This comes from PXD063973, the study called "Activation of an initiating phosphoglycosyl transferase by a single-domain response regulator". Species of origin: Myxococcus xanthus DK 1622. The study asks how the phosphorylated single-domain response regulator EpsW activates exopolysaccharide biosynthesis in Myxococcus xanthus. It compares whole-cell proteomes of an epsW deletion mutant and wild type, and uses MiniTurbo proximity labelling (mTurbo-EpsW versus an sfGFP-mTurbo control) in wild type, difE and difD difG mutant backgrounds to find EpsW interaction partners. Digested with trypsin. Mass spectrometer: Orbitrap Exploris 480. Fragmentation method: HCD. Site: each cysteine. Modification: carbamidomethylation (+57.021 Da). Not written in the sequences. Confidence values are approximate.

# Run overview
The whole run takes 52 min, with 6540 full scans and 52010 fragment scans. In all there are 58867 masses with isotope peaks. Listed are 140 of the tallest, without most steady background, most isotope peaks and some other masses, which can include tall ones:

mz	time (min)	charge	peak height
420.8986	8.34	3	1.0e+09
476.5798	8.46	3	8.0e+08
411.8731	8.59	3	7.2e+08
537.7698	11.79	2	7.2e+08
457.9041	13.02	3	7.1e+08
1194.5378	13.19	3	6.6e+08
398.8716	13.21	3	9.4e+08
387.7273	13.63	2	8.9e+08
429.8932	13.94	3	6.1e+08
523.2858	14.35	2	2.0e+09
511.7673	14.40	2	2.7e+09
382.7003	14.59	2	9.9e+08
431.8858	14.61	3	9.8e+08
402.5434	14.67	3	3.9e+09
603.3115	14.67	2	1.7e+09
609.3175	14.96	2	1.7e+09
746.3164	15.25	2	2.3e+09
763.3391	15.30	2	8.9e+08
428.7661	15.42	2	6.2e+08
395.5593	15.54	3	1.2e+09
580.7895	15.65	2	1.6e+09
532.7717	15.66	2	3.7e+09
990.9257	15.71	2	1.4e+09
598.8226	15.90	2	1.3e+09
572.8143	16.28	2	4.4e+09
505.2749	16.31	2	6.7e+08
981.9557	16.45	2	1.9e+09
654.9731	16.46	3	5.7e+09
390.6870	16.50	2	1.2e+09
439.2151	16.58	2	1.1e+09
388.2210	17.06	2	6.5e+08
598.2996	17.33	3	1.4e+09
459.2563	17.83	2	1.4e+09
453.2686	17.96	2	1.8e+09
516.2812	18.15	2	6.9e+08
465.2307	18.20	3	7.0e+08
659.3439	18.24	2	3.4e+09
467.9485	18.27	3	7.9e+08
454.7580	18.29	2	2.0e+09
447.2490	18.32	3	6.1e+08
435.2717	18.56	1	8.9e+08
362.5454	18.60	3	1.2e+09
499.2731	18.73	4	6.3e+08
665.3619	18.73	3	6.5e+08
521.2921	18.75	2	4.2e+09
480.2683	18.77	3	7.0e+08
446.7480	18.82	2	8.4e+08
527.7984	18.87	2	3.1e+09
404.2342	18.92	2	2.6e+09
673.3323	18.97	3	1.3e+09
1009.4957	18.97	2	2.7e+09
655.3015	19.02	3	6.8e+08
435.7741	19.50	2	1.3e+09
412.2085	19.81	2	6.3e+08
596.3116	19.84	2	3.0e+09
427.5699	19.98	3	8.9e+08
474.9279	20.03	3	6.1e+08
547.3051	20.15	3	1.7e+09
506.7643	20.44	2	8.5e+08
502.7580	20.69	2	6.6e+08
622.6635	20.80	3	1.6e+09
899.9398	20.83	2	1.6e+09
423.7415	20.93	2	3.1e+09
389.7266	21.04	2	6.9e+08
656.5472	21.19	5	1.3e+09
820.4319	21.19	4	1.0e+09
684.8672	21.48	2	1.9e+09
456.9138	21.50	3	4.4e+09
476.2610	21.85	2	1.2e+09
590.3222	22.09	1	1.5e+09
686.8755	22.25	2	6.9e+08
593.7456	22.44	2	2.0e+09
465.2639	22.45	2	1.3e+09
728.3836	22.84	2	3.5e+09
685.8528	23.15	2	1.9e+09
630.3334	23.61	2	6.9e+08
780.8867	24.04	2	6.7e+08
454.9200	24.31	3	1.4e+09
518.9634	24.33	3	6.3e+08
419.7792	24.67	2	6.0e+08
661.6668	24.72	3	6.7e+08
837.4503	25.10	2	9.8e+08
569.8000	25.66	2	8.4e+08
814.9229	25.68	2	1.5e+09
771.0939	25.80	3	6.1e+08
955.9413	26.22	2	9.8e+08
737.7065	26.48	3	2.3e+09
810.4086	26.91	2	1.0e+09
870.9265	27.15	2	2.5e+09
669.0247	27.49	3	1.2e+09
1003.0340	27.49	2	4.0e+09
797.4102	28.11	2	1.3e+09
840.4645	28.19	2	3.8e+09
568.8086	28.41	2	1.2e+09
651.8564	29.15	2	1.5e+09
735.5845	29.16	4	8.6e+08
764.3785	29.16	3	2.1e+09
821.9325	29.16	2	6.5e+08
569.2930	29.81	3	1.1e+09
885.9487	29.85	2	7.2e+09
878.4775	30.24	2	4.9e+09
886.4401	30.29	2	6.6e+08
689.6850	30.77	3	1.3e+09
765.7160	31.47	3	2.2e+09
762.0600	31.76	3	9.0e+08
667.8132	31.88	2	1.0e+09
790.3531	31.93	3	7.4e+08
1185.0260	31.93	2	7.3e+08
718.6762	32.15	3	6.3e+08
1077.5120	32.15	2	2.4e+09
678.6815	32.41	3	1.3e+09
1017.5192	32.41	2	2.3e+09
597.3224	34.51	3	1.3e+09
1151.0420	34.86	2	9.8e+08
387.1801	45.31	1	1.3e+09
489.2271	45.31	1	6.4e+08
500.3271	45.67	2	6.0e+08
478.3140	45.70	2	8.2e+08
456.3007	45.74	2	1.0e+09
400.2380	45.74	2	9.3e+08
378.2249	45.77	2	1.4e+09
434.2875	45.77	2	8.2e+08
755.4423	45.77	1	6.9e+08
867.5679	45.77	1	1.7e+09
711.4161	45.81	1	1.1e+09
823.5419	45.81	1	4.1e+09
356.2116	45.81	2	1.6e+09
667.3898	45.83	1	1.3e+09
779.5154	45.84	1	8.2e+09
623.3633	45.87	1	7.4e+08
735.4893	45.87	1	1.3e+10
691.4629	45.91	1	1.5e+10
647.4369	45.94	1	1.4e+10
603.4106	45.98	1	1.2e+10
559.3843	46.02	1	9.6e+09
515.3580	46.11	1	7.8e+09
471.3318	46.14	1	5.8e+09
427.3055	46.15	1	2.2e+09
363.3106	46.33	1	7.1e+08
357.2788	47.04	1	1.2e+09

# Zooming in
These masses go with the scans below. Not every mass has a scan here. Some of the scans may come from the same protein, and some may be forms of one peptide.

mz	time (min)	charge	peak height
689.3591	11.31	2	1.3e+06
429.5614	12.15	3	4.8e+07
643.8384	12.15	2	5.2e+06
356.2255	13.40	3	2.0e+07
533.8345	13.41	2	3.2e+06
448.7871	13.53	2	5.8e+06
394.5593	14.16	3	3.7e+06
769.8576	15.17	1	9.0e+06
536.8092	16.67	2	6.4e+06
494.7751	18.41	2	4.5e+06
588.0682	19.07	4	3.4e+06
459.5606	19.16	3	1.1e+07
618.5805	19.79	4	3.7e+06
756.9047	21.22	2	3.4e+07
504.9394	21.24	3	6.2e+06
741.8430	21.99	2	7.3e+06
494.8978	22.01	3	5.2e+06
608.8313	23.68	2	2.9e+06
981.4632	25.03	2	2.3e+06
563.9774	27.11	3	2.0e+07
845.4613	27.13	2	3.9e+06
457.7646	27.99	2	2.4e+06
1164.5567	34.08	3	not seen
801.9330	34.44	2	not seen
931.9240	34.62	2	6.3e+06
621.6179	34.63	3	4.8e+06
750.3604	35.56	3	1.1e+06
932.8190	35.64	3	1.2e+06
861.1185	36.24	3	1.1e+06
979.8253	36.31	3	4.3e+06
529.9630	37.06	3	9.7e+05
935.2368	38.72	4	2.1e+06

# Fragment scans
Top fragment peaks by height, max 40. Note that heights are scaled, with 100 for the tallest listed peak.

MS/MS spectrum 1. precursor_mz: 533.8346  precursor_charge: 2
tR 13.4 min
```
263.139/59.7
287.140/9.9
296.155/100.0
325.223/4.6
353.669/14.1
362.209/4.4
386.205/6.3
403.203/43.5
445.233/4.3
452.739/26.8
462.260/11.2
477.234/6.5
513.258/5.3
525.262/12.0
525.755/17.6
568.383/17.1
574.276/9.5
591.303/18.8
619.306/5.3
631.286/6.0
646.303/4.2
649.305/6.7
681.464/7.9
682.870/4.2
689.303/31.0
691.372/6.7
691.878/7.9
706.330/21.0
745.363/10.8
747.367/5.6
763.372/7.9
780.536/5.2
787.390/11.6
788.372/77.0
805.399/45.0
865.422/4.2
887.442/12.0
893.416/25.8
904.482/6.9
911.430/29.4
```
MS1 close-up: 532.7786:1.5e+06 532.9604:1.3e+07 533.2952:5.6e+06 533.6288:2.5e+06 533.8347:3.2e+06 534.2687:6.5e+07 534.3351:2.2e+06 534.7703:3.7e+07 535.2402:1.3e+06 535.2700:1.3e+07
ID: TGQVIPVKPK
Estimated probability: 90%
Other contenders: n/a
Peak labels: 568.383: y5, 681.464: y6, 780.536: y7, 386.205: b4
Likely interfering peptide: YVVDEMRR, charge 2, m/z 534.27; its peaks: 263.139: b2, 362.209: b3, 462.260: y3, 477.234: b4, 591.303: y4, 706.330: y5, 805.399: y6, 893.416: b7

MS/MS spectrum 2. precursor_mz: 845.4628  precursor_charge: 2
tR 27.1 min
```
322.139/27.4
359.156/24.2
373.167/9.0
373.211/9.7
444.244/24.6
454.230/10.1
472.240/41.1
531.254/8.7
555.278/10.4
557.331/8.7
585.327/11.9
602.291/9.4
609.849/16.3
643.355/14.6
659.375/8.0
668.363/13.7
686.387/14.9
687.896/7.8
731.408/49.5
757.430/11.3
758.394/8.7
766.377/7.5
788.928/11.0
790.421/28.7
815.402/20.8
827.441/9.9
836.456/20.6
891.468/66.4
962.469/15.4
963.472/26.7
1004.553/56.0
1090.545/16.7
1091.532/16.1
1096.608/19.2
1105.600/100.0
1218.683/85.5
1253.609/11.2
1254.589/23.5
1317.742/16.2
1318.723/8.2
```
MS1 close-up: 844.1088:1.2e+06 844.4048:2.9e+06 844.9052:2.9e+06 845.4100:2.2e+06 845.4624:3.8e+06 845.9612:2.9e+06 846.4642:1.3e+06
ID: LDSGVLTLTFNRPEK
Estimated probability: 99%
Other contenders: n/a
Peak labels: 373.211: y3, 643.355: y5, 790.421: y6, 891.468: y7, 1004.553: y8, 1105.600: y9, 1218.683: y10, 609.849: y10++, 659.375: y11++, 687.896: y12++, 731.408: y13++, 788.928: y14++, 373.167: b4, 472.240: b5, 585.327: b6, 1317.742: b12, 454.230: b5-H2O, 668.363: b7-H2O, 444.244: a5, 557.331: a6, 836.456: p-H2O++, 359.156: DSGV internal
Likely interfering peptide: TGYLYQFGGVASPDGR, charge 2, m/z 844.41; its peaks: 322.139: b3, 531.254: y5, 602.291: y6, 815.402: y9, 962.469: y10

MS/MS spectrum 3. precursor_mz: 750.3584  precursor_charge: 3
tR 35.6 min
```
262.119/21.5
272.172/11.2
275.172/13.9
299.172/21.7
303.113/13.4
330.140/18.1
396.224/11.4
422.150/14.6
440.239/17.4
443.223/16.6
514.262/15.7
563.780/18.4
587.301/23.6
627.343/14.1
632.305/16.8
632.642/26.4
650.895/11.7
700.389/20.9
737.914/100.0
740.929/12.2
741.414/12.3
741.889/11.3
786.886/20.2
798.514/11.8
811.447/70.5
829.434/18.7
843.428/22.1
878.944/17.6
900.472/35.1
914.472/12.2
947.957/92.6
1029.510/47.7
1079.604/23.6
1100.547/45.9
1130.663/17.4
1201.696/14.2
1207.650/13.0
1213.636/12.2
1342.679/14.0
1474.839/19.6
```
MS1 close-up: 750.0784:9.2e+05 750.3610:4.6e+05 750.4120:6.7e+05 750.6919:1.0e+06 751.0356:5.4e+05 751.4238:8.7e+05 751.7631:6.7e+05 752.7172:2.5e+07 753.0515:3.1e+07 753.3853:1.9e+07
ID: FNCAALTEELAEAELFGHAR
Estimated probability: 99%
Other contenders: n/a
Peak labels: 440.239: y4, 587.301: y5, 700.389: y6, 829.434: y7, 900.472: y8, 1029.510: y9, 1100.547: y10, 1213.636: y11, 1342.679: y12, 786.886: y14++, 843.428: y15++, 878.944: y16++, 914.472: y17++, 262.119: b2, 422.150: b3, 303.113: CAA internal
Likely interfering peptide: AINSQIFPGIQGGPLMHVIAGK, charge 3, m/z 750.08; its peaks: 275.172: y3, 299.172: b3, 514.262: b5, 627.343: b6, 1079.604: y11

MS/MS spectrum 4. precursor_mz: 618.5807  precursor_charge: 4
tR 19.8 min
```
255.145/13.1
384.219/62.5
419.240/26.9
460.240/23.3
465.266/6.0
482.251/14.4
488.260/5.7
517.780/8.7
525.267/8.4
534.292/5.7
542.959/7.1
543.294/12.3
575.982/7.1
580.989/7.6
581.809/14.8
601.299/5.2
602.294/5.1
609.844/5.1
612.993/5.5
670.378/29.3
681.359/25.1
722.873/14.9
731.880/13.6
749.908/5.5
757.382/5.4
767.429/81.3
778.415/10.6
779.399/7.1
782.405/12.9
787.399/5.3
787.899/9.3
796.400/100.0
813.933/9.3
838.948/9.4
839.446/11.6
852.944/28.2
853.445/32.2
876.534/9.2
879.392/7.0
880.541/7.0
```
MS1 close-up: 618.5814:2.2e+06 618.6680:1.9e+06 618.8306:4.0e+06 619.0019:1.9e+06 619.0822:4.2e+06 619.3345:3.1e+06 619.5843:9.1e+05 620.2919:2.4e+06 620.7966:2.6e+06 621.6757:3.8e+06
ID: DRVNRPAPQQAQTELPPLPESK
Estimated probability: 90%
Other contenders: n/a
Peak labels: 460.240: y4, 670.378: y6, 767.429: y7, 384.219: y7++, 517.780: b9++, 581.809: b10++, 681.359: b12++, 731.880: b13++, 488.260: b13+++, 796.400: b14++, 852.944: b15++, 722.873: b13-H2O++, 787.399: b14-H2O++, 534.292: PPLPE internal, 787.899: b14-H2O++ isotope, 853.445: b15++ isotope

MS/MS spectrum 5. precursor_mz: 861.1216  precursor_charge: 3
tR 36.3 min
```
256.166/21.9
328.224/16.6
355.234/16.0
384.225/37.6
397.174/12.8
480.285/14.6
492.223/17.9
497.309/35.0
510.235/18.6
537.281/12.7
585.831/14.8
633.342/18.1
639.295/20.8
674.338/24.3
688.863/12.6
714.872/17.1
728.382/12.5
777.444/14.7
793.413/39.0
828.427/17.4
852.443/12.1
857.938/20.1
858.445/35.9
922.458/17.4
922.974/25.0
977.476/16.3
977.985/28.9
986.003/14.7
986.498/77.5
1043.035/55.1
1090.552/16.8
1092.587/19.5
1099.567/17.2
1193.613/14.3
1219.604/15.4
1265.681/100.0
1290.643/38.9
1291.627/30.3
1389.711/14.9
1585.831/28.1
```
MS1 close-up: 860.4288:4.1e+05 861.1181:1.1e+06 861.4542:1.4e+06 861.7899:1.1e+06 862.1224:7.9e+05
ID: AAIQLLQEEPVVAETMAIHNTFR
Estimated probability: 99%
Other contenders: n/a
Peak labels: 537.281: y4, 674.338: y5, 858.445: y7, 1090.552: y9, 1219.604: y10, 1290.643: y11, 1389.711: y12, 1585.831: y14, 793.413: y14++, 857.938: y15++, 922.458: y16++, 986.498: y17++, 1043.035: y18++, 1099.567: y19++, 256.166: b3, 384.225: b4, 497.309: b5, 977.476: y17-H2O++, 977.985: y17-NH3++, 480.285: b5-NH3, 355.234: IQL internal

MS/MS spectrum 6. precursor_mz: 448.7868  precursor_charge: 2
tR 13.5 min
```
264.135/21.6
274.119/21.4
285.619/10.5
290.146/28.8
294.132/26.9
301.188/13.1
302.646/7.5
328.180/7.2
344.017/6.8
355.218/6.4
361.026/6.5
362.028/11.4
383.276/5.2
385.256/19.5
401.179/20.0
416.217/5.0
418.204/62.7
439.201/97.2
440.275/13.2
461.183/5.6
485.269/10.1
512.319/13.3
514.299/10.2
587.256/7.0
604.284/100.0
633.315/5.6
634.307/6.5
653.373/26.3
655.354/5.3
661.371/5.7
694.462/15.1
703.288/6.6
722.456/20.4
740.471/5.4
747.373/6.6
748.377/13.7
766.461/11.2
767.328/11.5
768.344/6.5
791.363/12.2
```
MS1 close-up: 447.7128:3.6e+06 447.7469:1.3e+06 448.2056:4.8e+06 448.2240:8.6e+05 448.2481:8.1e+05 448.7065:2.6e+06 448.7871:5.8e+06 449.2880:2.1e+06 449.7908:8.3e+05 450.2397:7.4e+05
ID: LIREPLR
Estimated probability: 50%
Other contenders: n/a
Peak labels: 385.256: y3, 514.299: y4, 383.276: b3, 512.319: b4, 722.456: b6, 653.373: y5-NH3, 766.461: y6-NH3, 694.462: a6, 440.275: p-NH3++

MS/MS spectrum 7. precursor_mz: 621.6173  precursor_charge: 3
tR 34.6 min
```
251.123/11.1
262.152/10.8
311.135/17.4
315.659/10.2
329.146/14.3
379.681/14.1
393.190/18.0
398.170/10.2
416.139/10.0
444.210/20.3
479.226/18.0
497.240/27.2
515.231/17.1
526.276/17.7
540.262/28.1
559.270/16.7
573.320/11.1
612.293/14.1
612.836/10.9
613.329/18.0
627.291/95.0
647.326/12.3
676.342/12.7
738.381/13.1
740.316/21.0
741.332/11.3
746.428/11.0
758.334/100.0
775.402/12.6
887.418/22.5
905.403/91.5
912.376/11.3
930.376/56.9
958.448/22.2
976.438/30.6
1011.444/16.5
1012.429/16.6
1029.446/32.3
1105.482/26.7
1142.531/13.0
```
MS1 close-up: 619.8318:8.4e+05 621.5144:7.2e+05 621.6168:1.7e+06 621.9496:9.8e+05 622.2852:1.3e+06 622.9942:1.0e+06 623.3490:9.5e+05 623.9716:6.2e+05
ID: LQSTEAQEAFMSFMSR
Estimated probability: 99%
Other contenders: n/a
Peak labels: 262.152: y2, 393.190: y3, 540.262: y4, 627.291: y5, 758.334: y6, 905.403: y7, 976.438: y8, 1105.482: y9, 559.270: b5, 887.418: b8, 958.448: b9, 740.316: y6-H2O, 612.293: b6-H2O, 741.332: b7-NH3, 311.135: EAQ-H2O internal, 329.146: EAQ internal

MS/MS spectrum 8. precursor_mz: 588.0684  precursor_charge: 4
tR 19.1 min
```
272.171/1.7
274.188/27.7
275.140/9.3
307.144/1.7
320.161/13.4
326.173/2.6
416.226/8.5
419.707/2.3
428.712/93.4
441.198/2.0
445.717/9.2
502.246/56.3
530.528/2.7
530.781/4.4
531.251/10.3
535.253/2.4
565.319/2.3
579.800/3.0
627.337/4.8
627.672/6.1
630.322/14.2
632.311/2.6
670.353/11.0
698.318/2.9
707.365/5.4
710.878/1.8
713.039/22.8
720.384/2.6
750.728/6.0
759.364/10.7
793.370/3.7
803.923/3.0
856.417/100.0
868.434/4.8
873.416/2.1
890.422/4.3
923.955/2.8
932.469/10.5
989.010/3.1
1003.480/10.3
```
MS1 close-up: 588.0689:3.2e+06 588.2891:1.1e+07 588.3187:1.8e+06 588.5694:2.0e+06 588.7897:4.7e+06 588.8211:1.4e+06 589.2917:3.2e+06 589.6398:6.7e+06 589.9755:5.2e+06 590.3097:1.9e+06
ID: VLQEGEVRPVGEDRPVTVDVR
Estimated probability: 45%
Other contenders: VIQEGEVRPVGEDRPVTVDVR [45%]
Peak labels (first sequence): 274.188: y2, 565.319: y15+++, 627.337: y17+++, 670.353: y18+++, 713.039: y19+++, 750.728: y20+++, 710.878: y13-H2O++, 627.672: y17+++ isotope
Likely interfering peptide: TAFPEVDGSPR, charge 2, m/z 588.29; its peaks: 272.171: y2, 320.161: b3, 416.226: y4, 531.251: y5, 630.322: y6, 759.364: y7, 856.417: y8, 1003.480: y9

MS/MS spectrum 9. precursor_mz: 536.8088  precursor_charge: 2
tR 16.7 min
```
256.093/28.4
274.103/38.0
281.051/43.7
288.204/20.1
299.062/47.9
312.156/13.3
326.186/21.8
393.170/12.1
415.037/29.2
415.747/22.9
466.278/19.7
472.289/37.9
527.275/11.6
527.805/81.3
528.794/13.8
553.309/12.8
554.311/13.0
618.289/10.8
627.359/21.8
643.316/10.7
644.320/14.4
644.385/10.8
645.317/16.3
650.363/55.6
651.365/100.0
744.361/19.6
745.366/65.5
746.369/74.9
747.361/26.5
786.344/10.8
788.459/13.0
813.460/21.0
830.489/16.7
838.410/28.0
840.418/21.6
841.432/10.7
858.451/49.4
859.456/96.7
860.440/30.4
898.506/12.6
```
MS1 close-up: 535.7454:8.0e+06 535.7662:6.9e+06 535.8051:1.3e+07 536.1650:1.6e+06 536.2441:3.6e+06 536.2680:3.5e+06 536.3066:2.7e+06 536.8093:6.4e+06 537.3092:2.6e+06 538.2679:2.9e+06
ID: unidentified

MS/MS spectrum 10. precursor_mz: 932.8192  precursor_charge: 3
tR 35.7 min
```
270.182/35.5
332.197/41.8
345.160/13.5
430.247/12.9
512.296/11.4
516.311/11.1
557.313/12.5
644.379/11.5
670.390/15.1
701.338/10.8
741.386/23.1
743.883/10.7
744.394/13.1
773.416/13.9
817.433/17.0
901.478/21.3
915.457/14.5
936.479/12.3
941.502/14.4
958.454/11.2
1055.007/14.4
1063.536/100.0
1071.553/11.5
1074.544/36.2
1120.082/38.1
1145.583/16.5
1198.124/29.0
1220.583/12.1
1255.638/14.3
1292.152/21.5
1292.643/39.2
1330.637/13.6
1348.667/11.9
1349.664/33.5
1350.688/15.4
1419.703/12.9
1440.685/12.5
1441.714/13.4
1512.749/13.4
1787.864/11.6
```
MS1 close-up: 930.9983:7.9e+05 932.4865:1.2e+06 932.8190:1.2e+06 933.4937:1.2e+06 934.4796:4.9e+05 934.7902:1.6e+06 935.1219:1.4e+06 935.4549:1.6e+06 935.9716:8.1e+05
ID: unassigned

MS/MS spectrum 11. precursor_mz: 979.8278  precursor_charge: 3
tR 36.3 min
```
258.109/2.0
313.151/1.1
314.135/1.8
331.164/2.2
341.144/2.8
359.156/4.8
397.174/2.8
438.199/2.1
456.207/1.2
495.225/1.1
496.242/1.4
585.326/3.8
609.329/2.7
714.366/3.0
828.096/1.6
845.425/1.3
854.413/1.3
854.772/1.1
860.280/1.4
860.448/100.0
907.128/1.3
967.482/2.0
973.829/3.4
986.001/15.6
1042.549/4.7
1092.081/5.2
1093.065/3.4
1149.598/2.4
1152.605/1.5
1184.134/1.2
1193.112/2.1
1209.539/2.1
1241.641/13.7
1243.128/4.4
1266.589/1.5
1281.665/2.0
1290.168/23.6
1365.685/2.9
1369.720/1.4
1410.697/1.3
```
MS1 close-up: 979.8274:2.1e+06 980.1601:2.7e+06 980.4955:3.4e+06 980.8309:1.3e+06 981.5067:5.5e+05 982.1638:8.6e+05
ID: AEGTPPSDVIPALFDEEPRFPSPEIAR
Estimated probability: 90%
Other contenders: n/a
Peak labels: 585.326: y5, 714.366: y12++, 845.425: y14++, 986.001: y17++, 1042.549: y18++, 1092.081: y19++, 1149.598: y20++, 1193.112: y21++, 1241.641: y22++, 1290.168: y23++, 258.109: b3, 359.156: b4, 456.207: b5, 967.482: b10, 1152.605: y10-NH3, 1281.665: y11-NH3, 1410.697: y12-NH3, 341.144: b4-H2O, 438.199: b5-H2O, 331.164: a4, 973.829: p-H2O+++, 314.135: SPE internal, 397.174: PPSD internal, 496.242: PPSDV internal, 609.329: PPSDVI internal

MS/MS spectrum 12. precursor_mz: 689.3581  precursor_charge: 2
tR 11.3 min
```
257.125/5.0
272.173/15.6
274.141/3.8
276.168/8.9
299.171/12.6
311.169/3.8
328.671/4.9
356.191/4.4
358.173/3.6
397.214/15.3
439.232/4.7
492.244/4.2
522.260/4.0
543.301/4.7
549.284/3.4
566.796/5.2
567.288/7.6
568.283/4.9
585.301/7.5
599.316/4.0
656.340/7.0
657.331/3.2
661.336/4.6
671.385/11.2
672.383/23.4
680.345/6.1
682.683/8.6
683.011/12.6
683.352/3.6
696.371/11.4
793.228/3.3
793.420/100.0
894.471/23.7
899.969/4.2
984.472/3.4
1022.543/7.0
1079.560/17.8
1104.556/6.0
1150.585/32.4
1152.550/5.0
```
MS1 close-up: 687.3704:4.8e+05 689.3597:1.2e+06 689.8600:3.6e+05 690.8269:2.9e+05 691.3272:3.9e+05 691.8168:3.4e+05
ID: VQAGQTPPPTEPR
Estimated probability: 99%
Other contenders: n/a
Peak labels: 272.173: y2, 599.316: y5, 696.371: y6, 793.420: y7, 397.214: y7++, 894.471: y8, 1022.543: y9, 1079.560: y10, 1150.585: y11, 299.171: b3, 356.191: b4, 585.301: b6, 439.232: y8-NH3++, 566.796: y11-H2O++, 567.288: b6-H2O, 568.283: b6-NH3, 680.345: p-H2O++, 257.125: QAG internal, 358.173: AGQT internal, 522.260: PPPTE internal

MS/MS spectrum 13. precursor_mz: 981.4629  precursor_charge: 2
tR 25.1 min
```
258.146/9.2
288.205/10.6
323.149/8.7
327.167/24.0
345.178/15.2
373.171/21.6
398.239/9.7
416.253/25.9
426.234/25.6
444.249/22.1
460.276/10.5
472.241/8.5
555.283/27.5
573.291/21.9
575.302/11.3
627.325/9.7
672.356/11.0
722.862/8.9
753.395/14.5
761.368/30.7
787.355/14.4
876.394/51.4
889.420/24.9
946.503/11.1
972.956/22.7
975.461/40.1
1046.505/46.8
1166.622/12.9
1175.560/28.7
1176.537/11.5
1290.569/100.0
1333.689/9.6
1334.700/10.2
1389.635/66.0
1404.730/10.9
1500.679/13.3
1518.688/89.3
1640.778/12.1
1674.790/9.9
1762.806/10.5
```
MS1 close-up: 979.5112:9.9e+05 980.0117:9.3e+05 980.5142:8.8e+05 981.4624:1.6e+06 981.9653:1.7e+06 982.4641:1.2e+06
ID: SLSGVEVDEAVDGEDALEK
Estimated probability: 99%
Other contenders: n/a
Peak labels: 460.276: y4, 575.302: y5, 761.368: y7, 876.394: y8, 975.461: y9, 1046.505: y10, 1175.560: y11, 1290.569: y12, 1389.635: y13, 1518.688: y14, 1674.790: y16, 345.178: b4, 444.249: b5, 573.291: b6, 672.356: b7, 258.146: y2-H2O, 1500.679: y14-H2O, 327.167: b4-H2O, 426.234: b5-H2O, 555.283: b6-H2O, 416.253: a5, 972.956: p-NH3++, 373.171: SGVE internal

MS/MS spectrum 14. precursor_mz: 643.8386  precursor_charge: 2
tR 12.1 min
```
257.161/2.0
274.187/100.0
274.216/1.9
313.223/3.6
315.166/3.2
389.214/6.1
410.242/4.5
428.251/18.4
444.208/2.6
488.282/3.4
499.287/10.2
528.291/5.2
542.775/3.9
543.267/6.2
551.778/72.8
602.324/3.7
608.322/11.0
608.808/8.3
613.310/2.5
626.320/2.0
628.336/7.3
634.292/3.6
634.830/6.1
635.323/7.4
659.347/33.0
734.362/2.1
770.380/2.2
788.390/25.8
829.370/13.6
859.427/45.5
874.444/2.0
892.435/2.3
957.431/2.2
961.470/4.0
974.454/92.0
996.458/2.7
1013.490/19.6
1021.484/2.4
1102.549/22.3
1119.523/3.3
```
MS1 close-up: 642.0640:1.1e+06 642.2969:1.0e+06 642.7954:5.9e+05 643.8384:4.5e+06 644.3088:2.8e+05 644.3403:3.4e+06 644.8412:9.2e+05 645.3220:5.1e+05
ID: ALKDAEGNVDVR
Estimated probability: 99%
Other contenders: n/a
Peak labels: 274.187: y2, 389.214: y3, 488.282: y4, 602.324: y5, 659.347: y6, 788.390: y7, 859.427: y8, 974.454: y9, 1102.549: y10, 551.778: y10++, 608.322: y11++, 313.223: b3, 428.251: b4, 499.287: b5, 628.336: b6, 1013.490: b10, 257.161: y2-NH3, 770.380: y7-H2O, 957.431: y9-NH3, 542.775: y10-H2O++, 543.267: y10-NH3++, 410.242: b4-H2O, 996.458: b10-NH3, 634.830: p-H2O++, 635.323: p-NH3++, 315.166: KDA internal, 444.208: KDAE internal

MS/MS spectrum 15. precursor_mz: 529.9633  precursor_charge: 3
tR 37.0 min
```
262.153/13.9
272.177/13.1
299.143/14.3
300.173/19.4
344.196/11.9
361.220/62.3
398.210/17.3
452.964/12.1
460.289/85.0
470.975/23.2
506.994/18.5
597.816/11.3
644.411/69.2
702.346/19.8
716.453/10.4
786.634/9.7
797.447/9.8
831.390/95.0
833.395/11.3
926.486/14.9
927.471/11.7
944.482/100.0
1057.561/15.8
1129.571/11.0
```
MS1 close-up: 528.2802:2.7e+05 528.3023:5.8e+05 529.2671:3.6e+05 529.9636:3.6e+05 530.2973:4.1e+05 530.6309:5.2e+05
ID: KPFDVDELLAVVSR
Estimated probability: 99%
Other contenders: n/a
Peak labels: 262.153: y2, 361.220: y3, 460.289: y4, 644.411: y6, 702.346: b6, 831.390: b7, 944.482: b8, 1057.561: b9, 344.196: y3-NH3

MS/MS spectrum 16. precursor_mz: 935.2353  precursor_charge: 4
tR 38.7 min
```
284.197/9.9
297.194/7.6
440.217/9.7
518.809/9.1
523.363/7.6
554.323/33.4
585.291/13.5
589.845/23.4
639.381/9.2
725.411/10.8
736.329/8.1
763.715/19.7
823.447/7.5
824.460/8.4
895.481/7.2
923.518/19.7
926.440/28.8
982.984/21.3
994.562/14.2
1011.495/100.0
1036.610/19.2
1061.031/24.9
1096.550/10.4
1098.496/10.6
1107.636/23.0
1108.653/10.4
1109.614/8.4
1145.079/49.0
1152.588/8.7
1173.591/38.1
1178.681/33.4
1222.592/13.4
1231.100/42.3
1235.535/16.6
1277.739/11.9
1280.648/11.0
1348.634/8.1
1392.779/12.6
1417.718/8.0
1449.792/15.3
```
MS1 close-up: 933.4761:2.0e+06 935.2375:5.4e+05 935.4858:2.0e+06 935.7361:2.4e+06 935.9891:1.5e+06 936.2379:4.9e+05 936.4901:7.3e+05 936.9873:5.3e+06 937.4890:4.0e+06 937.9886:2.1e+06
ID: ALVDADKPILAAVDGPAVGIGTTMLLHCDYVVASER
Estimated probability: 99%
Other contenders: n/a
Peak labels: 823.447: y7, 1098.496: y9, 1235.535: y10, 1348.634: y11, 926.440: y16++, 982.984: y17++, 1011.495: y18++, 1061.031: y19++, 1096.550: y20++, 1145.079: y21++, 763.715: y21+++, 1173.591: y22++, 1231.100: y23++, 1280.648: y24++, 284.197: b3, 585.291: b6, 923.518: b9, 1036.610: b10, 518.809: b10++, 1107.636: b11, 554.323: b11++, 1178.681: b12, 589.845: b12++, 1277.739: b13, 639.381: b13++, 1392.779: b14, 1449.792: b15, 725.411: b15++, 1222.592: y23-NH3++

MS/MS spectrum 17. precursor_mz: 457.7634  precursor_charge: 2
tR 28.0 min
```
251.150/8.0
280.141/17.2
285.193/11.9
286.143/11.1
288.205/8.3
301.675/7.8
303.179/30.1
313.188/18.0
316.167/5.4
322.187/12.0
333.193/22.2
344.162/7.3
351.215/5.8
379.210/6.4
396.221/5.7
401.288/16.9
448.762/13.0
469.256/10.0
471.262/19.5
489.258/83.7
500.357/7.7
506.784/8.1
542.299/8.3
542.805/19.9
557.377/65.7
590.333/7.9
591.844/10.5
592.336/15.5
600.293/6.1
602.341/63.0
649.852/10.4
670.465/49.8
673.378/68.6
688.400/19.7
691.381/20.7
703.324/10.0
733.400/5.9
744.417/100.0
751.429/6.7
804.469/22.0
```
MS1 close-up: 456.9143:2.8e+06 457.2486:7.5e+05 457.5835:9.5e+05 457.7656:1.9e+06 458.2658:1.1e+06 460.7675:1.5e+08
ID: GLAALWGAR
Estimated probability: 99%
Other contenders: n/a
Peak labels: 303.179: y3, 489.258: y4, 602.341: y5, 301.675: y5++, 673.378: y6, 744.417: y7, 313.188: b4, 285.193: a4, 448.762: p-H2O++
Likely interfering peptide: ADVAAHITGTVWK, charge 3, m/z 456.91; its peaks: 286.143: b3, 333.193: y2, 590.333: y5, 691.381: y6, 804.469: y7

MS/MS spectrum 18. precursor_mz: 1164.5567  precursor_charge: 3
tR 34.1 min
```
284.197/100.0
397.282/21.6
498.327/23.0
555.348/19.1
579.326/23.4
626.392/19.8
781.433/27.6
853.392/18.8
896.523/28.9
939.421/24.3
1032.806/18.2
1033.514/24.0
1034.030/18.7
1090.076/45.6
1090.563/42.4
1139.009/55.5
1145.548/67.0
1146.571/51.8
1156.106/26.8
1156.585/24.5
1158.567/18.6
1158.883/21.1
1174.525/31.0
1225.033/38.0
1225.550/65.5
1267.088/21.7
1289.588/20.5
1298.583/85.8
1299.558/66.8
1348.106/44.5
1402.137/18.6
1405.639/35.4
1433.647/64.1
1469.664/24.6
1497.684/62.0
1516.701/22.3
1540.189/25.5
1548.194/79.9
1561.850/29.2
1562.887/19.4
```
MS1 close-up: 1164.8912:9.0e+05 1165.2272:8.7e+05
ID: AVLLTGAGNVFTAGNDIGDFM[+15.9949]EHPPAGEDSAVFR
Estimated probability: 90%
Other contenders: n/a
Peak labels: 579.326: y5, 1145.548: y11, 853.392: y15++, 939.421: y17++, 1139.009: y21++, 1174.525: y22++, 1225.033: y23++, 1298.583: y24++, 1348.106: y25++, 1433.647: y27++, 1497.684: y29++, 1548.194: y30++, 284.197: b3, 397.282: b4, 498.327: b5, 555.348: b6, 626.392: b7, 896.523: b10, 1289.588: y24-H2O++, 1158.567: p-H2O+++, 1158.883: p-NH3+++

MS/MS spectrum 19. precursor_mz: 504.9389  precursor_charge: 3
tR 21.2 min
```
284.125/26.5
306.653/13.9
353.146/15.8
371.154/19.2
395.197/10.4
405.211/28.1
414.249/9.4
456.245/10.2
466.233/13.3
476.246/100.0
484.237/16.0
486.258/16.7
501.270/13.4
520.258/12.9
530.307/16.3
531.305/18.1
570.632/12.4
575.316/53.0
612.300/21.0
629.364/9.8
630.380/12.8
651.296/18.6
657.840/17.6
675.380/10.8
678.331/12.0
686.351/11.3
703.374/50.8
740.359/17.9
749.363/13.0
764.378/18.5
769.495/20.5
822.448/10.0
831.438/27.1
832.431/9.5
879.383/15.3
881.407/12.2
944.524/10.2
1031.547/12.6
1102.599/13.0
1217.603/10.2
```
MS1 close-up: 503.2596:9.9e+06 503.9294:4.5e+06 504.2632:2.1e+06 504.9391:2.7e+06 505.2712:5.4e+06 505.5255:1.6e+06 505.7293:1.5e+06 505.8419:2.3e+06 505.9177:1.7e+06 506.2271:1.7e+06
ID: VVPDASLQQVATER
Estimated probability: 99%
Other contenders: n/a
Peak labels: 405.211: y3, 476.246: y4, 575.316: y5, 703.374: y6, 831.438: y7, 944.524: y8, 1031.547: y9, 1102.599: y10, 1217.603: y11, 657.840: y12++, 686.351: y6-NH3, 284.125: PDA internal, 371.154: PDAS internal, 612.300: PDASLQ internal

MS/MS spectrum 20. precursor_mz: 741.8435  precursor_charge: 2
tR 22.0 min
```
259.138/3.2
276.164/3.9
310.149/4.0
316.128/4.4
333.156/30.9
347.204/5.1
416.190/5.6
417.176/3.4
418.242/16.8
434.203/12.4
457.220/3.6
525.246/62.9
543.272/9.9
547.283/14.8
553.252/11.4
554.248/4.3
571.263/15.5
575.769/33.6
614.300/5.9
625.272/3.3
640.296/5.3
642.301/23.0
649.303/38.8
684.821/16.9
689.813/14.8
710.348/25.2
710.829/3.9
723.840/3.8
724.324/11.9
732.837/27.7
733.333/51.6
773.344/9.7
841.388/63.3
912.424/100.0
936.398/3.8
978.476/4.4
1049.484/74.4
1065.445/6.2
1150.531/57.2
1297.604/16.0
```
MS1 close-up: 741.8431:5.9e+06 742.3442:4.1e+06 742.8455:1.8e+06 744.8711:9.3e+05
ID: NAFTHAMYEAATR
Estimated probability: 99%
Other contenders: n/a
Peak labels: 276.164: y2, 347.204: y3, 418.242: y4, 547.283: y5, 710.348: y6, 841.388: y7, 912.424: y8, 1049.484: y9, 525.246: y9++, 1150.531: y10, 575.769: y10++, 1297.604: y11, 649.303: y11++, 684.821: y12++, 333.156: b3, 434.203: b4, 571.263: b5, 642.301: b6, 773.344: b7, 936.398: b8, 1065.445: b9, 259.138: y2-NH3, 640.296: y11-H2O++, 316.128: b3-NH3, 416.190: b4-H2O, 417.176: b4-NH3, 553.252: b5-H2O, 625.272: b6-NH3, 543.272: a5, 732.837: p-H2O++, 733.333: p-NH3++, 310.149: THA internal, 457.220: AFTH internal

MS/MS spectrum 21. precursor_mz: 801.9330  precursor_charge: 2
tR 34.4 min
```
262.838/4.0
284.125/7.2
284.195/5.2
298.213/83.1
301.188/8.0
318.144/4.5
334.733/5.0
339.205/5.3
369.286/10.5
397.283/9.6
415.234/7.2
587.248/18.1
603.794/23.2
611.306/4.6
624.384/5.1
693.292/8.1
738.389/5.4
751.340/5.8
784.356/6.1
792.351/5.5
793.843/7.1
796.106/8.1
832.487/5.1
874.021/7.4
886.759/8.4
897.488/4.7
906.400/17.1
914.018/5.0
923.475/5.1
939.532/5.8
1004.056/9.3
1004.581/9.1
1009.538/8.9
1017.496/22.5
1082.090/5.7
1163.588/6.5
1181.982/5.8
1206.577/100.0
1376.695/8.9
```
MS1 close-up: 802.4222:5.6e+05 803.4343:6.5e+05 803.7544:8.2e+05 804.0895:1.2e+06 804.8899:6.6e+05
ID: IIAVPGEFFDVNPGK
Estimated probability: 90%
Other contenders: n/a
Peak labels: 301.188: y3, 415.234: y4, 923.475: y8, 1206.577: y11, 603.794: y11++, 1376.695: y13, 298.213: b3, 397.283: b4, 611.306: y6-H2O, 369.286: a4, 284.125: PGE internal, 693.292: PGEFFD internal

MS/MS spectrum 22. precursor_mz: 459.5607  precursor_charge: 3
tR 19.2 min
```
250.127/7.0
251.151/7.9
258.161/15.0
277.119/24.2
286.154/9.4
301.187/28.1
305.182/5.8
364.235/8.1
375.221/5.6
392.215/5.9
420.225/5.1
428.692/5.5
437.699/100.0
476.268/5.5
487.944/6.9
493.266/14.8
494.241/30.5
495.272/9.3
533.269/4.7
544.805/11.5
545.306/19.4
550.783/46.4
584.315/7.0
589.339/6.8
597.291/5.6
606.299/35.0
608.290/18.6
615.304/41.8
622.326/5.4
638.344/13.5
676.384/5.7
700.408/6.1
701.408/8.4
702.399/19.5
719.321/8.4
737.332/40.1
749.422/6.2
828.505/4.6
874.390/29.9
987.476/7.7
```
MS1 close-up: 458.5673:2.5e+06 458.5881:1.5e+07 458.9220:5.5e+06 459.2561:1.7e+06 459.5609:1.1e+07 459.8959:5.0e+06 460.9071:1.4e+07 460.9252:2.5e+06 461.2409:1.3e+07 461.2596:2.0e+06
ID: FELLHEDTSGTK
Estimated probability: 99%
Other contenders: n/a
Peak labels: 305.182: y3, 392.215: y4, 493.266: y5, 608.290: y6, 737.332: y7, 874.390: y8, 437.699: y8++, 987.476: y9, 494.241: y9++, 550.783: y10++, 615.304: y11++, 277.119: b2, 719.321: y7-H2O, 428.692: y8-H2O++, 606.299: y11-H2O++, 251.151: LH internal, 364.235: LLH internal

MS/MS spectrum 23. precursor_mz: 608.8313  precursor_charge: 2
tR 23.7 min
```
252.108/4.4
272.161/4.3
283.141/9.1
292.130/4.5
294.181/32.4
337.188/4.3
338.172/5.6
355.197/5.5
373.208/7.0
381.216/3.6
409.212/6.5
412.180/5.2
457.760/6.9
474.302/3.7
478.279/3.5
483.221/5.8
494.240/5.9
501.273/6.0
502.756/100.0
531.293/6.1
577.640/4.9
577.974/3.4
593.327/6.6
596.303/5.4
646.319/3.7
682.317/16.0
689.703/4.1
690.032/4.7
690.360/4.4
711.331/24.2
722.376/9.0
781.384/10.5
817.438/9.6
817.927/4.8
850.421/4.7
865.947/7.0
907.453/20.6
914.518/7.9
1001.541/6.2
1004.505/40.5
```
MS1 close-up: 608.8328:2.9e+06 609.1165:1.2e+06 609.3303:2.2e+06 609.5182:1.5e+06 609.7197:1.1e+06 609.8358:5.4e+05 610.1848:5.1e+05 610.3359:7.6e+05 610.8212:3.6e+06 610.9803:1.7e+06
ID: LVPGQEAIDFK
Estimated probability: 99%
Other contenders: n/a
Peak labels: 294.181: y2, 409.212: y3, 593.327: y5, 722.376: y6, 850.421: y7, 907.453: y8, 1004.505: y9, 502.756: y9++, 494.240: y9-NH3++, 283.141: PGQ internal, 412.180: PGQE internal, 483.221: PGQEA internal, 596.303: PGQEAI internal

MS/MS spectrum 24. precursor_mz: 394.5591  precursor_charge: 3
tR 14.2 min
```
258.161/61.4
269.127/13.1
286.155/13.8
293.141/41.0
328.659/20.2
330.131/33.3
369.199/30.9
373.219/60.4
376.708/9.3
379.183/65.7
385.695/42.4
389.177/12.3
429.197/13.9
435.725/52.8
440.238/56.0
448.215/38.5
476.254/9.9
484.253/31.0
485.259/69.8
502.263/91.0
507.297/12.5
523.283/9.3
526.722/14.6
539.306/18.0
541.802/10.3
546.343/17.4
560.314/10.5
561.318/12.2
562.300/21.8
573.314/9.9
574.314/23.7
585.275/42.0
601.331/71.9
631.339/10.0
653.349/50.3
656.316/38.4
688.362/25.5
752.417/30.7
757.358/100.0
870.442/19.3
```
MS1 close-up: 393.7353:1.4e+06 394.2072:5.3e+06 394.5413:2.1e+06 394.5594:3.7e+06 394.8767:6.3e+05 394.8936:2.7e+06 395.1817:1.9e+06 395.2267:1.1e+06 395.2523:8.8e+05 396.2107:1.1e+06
ID: VIVITAHGSER
Estimated probability: 99%
Other contenders: n/a
Peak labels: 448.215: y4, 585.275: y5, 293.141: y5++, 656.316: y6, 328.659: y6++, 757.358: y7, 379.183: y7++, 870.442: y8, 435.725: y8++, 485.259: y9++, 541.802: y10++, 476.254: y9-H2O++
Likely interfering peptide: VDDVVNVAGHR, charge 3, m/z 394.21; its peaks: 330.131: b3, 369.199: y3, 429.197: b4, 440.238: y4, 539.306: y5, 653.349: y6, 752.417: y7

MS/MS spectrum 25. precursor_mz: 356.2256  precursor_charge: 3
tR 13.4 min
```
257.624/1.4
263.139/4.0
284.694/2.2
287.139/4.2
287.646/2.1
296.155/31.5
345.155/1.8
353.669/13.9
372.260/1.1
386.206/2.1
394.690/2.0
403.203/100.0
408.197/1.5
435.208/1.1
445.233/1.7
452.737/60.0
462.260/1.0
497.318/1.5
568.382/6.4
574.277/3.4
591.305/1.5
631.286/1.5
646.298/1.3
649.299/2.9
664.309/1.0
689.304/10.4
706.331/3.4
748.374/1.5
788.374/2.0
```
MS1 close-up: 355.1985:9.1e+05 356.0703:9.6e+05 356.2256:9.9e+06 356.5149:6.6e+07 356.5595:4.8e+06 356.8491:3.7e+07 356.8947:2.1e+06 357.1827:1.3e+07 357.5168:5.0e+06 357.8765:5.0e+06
ID: TGQVIPVKPK
Estimated probability: 90%
Other contenders: n/a
Peak labels: 372.260: y3, 568.382: y5, 284.694: y5++, 287.139: b3, 386.206: b4

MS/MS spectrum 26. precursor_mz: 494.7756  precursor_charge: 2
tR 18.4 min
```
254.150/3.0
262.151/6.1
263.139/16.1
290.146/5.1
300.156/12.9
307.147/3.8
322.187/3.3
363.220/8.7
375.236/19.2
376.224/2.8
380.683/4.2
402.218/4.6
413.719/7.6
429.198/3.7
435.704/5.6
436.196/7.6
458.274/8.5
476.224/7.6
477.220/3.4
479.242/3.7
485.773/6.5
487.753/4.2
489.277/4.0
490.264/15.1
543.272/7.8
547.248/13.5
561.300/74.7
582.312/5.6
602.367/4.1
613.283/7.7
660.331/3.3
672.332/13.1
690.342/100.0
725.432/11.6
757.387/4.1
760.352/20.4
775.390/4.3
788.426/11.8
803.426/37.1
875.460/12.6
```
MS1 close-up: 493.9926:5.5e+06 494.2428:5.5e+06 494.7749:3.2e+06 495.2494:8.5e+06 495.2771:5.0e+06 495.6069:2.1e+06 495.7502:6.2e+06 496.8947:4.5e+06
ID: LSGELNLSR
Estimated probability: 90%
Other contenders: n/a
Peak labels: 262.151: y2, 375.236: y3, 489.277: y4, 602.367: y5, 788.426: y7, 875.460: y8, 485.773: p-H2O++

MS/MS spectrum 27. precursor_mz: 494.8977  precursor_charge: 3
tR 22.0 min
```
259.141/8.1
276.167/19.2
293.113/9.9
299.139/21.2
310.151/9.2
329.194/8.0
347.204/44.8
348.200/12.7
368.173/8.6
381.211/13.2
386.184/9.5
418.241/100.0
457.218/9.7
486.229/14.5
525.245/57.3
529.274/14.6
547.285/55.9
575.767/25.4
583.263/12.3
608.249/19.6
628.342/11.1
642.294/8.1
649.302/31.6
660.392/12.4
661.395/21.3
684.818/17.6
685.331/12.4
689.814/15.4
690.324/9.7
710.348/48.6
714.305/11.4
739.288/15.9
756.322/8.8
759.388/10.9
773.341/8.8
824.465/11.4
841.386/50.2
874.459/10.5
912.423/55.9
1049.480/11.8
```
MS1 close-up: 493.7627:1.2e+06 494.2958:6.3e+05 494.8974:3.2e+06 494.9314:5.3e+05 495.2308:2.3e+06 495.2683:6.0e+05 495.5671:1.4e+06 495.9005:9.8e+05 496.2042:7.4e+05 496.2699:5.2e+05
Same neutral mass as scan 20, at another charge and at about the same time. Shared peaks include that scan's y6, y7, y8, y9, y9++, y10++, y11++ and y12++.
ID: NAFTHAMYEAATR
Estimated probability: 99%
Other contenders: n/a
Peak labels: 276.167: y2, 347.204: y3, 418.241: y4, 547.285: y5, 710.348: y6, 841.386: y7, 912.423: y8, 1049.480: y9, 525.245: y9++, 575.767: y10++, 649.302: y11++, 684.818: y12++, 642.294: b6, 773.341: b7, 259.141: y2-NH3, 329.194: y3-H2O, 529.274: y5-H2O, 756.322: b7-NH3, 293.113: YE internal, 310.151: THA internal, 368.173: FTH-H2O internal, 386.184: FTH internal, 457.218: AFTH internal

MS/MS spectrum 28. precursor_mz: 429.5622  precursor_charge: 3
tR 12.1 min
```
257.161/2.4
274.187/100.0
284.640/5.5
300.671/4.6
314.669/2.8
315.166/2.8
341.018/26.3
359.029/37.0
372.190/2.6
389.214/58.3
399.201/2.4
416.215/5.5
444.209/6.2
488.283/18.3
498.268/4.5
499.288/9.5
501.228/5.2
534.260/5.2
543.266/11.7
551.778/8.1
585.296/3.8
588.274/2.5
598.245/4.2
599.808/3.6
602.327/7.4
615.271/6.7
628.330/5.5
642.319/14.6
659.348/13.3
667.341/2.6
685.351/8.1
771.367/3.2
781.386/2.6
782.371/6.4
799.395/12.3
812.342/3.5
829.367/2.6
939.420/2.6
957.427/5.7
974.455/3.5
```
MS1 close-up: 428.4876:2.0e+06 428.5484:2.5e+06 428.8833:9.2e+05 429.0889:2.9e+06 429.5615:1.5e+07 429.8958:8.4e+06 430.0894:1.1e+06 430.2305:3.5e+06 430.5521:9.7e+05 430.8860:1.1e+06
The same neutral mass as scan 14, at another charge and at about the same time. The peaks in common include scan 14's b6, y2, y3, y4, y5, y6, y9 and y10++.
ID: ALKDAEGNVDVR
Estimated probability: 99%
Other contenders: n/a
Peak labels: 274.187: y2, 389.214: y3, 488.283: y4, 602.327: y5, 659.348: y6, 974.455: y9, 551.778: y10++, 499.288: b5, 628.330: b6, 314.669: b6++, 685.351: b7, 799.395: b8, 257.161: y2-NH3, 372.190: y3-NH3, 585.296: y5-NH3, 642.319: y6-NH3, 771.367: y7-NH3, 957.427: y9-NH3, 543.266: y10-NH3++, 599.808: y11-NH3++, 667.341: b7-H2O, 781.386: b8-H2O, 782.371: b8-NH3, 315.166: KDA internal, 444.209: KDAE internal

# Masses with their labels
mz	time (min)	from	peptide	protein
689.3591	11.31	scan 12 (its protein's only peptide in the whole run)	VQAGQTPPPTEPR	Uncharacterized protein (Q1DF28) (rests on one peptide)
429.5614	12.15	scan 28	ALKDAEGNVDVR	Enoyl-CoA hydratase/isomerase family protein (Q1CWF3)
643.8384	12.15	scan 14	ALKDAEGNVDVR	Enoyl-CoA hydratase/isomerase family protein (Q1CWF3)
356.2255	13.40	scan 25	TGQVIPVKPK	Integration host factor (A0A4Y6DMJ6)
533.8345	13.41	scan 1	TGQVIPVKPK	Integration host factor (A0A4Y6DMJ6)
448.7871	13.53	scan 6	LIREPLR (uncertain)	Enoyl-CoA hydratase/isomerase family protein (Q1CWF3), if the peptide is right
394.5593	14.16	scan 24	VIVITAHGSER	Sigma-54 dependent DNA-binding reponse regulator (Q1D5T0)
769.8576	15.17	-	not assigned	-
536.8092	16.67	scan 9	not assigned	-
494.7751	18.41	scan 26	LSGELNLSR	Sigma-54 dependent DNA-binding reponse regulator (Q1D5T0)
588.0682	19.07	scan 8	VLQEGEVRPVGEDRPVTVDVR (I or L uncertain)	Sigma-54 dependent DNA-binding reponse regulator (Q1D5T0)
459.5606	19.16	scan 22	FELLHEDTSGTK	tgt
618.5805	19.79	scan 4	DRVNRPAPQQAQTELPPLPESK	Integration host factor (A0A4Y6DMJ6)
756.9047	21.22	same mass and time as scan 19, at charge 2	VVPDASLQQVATER	Enoyl-CoA hydratase/isomerase family protein (Q1CWF3)
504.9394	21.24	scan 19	VVPDASLQQVATER	Enoyl-CoA hydratase/isomerase family protein (Q1CWF3)
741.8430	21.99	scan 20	NAFTHAMYEAATR	Enoyl-CoA hydratase/isomerase family protein (Q1CWF3)
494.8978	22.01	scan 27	NAFTHAMYEAATR	Enoyl-CoA hydratase/isomerase family protein (Q1CWF3)
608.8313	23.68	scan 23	LVPGQEAIDFK	mrpC
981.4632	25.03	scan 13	SLSGVEVDEAVDGEDALEK	Sigma-54 dependent DNA-binding reponse regulator (Q1D5T0)
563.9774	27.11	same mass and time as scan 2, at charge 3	LDSGVLTLTFNRPEK	Enoyl-CoA hydratase/isomerase family protein (Q1CWF3)
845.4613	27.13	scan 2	LDSGVLTLTFNRPEK	Enoyl-CoA hydratase/isomerase family protein (Q1CWF3)
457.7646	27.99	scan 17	GLAALWGAR	Uncharacterized protein (Q1DEB4)
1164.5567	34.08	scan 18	AVLLTGAGNVFTAGNDIGDFM[+15.9949]EHPPAGEDSAVFR	Enoyl-CoA hydratase/isomerase family protein (Q1CWF3)
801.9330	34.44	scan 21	IIAVPGEFFDVNPGK	Aminotransferase, class I (Q1DC11)
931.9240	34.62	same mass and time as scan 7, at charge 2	LQSTEAQEAFMSFMSR	Enoyl-CoA hydratase/isomerase family protein (Q1CWF3)
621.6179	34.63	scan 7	LQSTEAQEAFMSFMSR	Enoyl-CoA hydratase/isomerase family protein (Q1CWF3)
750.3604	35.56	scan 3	FNCAALTEELAEAELFGHAR	Sigma-54 dependent DNA-binding reponse regulator (Q1D5T0)
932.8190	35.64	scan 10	not assigned	-
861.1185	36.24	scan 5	AAIQLLQEEPVVAETMAIHNTFR	Aminotransferase, class I (Q1DC11)
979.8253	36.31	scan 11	AEGTPPSDVIPALFDEEPRFPSPEIAR	Uncharacterized protein (Q1DEB4)
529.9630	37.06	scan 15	KPFDVDELLAVVSR	Sigma-54 dependent DNA-binding reponse regulator (Q1D5T0)
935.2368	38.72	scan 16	ALVDADKPILAAVDGPAVGIGTTMLLHCDYVVASER	Enoyl-CoA hydratase/isomerase family protein (Q1CWF3)

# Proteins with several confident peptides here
- Scans 1, 4 and 25: 2 peptides of Integration host factor (BHS09_28230, A0A4Y6DMJ6). These scans cover residues 65-74 and 87-108 of its 117 residues.
- Scans 2, 7, 14, 16, 18, 19, 20, 27 and 28: 7 peptides of Enoyl-CoA hydratase/isomerase family protein (MXAN_7157, Q1CWF3). These scans cover residues 9-23, 25-83, 87-122, 177-190 and 232-247 of its 250 residues. Scan 6 may belong here too.
- Scans 3, 8, 13, 15, 24 and 26: 6 peptides of Sigma-54 dependent DNA-binding reponse regulator (MXAN_3811, Q1D5T0). These scans cover residues 32-50, 86-96, 112-125, 139-147, 204-223 and 264-284 of its 477 residues.
- Scans 5 and 21: 2 peptides of Aminotransferase, class I (MXAN_1560, Q1DC11). These scans cover residues 292-314 and 367-381 of its 429 residues.
- Scans 11 and 17: 2 peptides of Uncharacterized protein (MXAN_0743, Q1DEB4). These scans cover residues 53-79 and 249-257 of its 260 residues.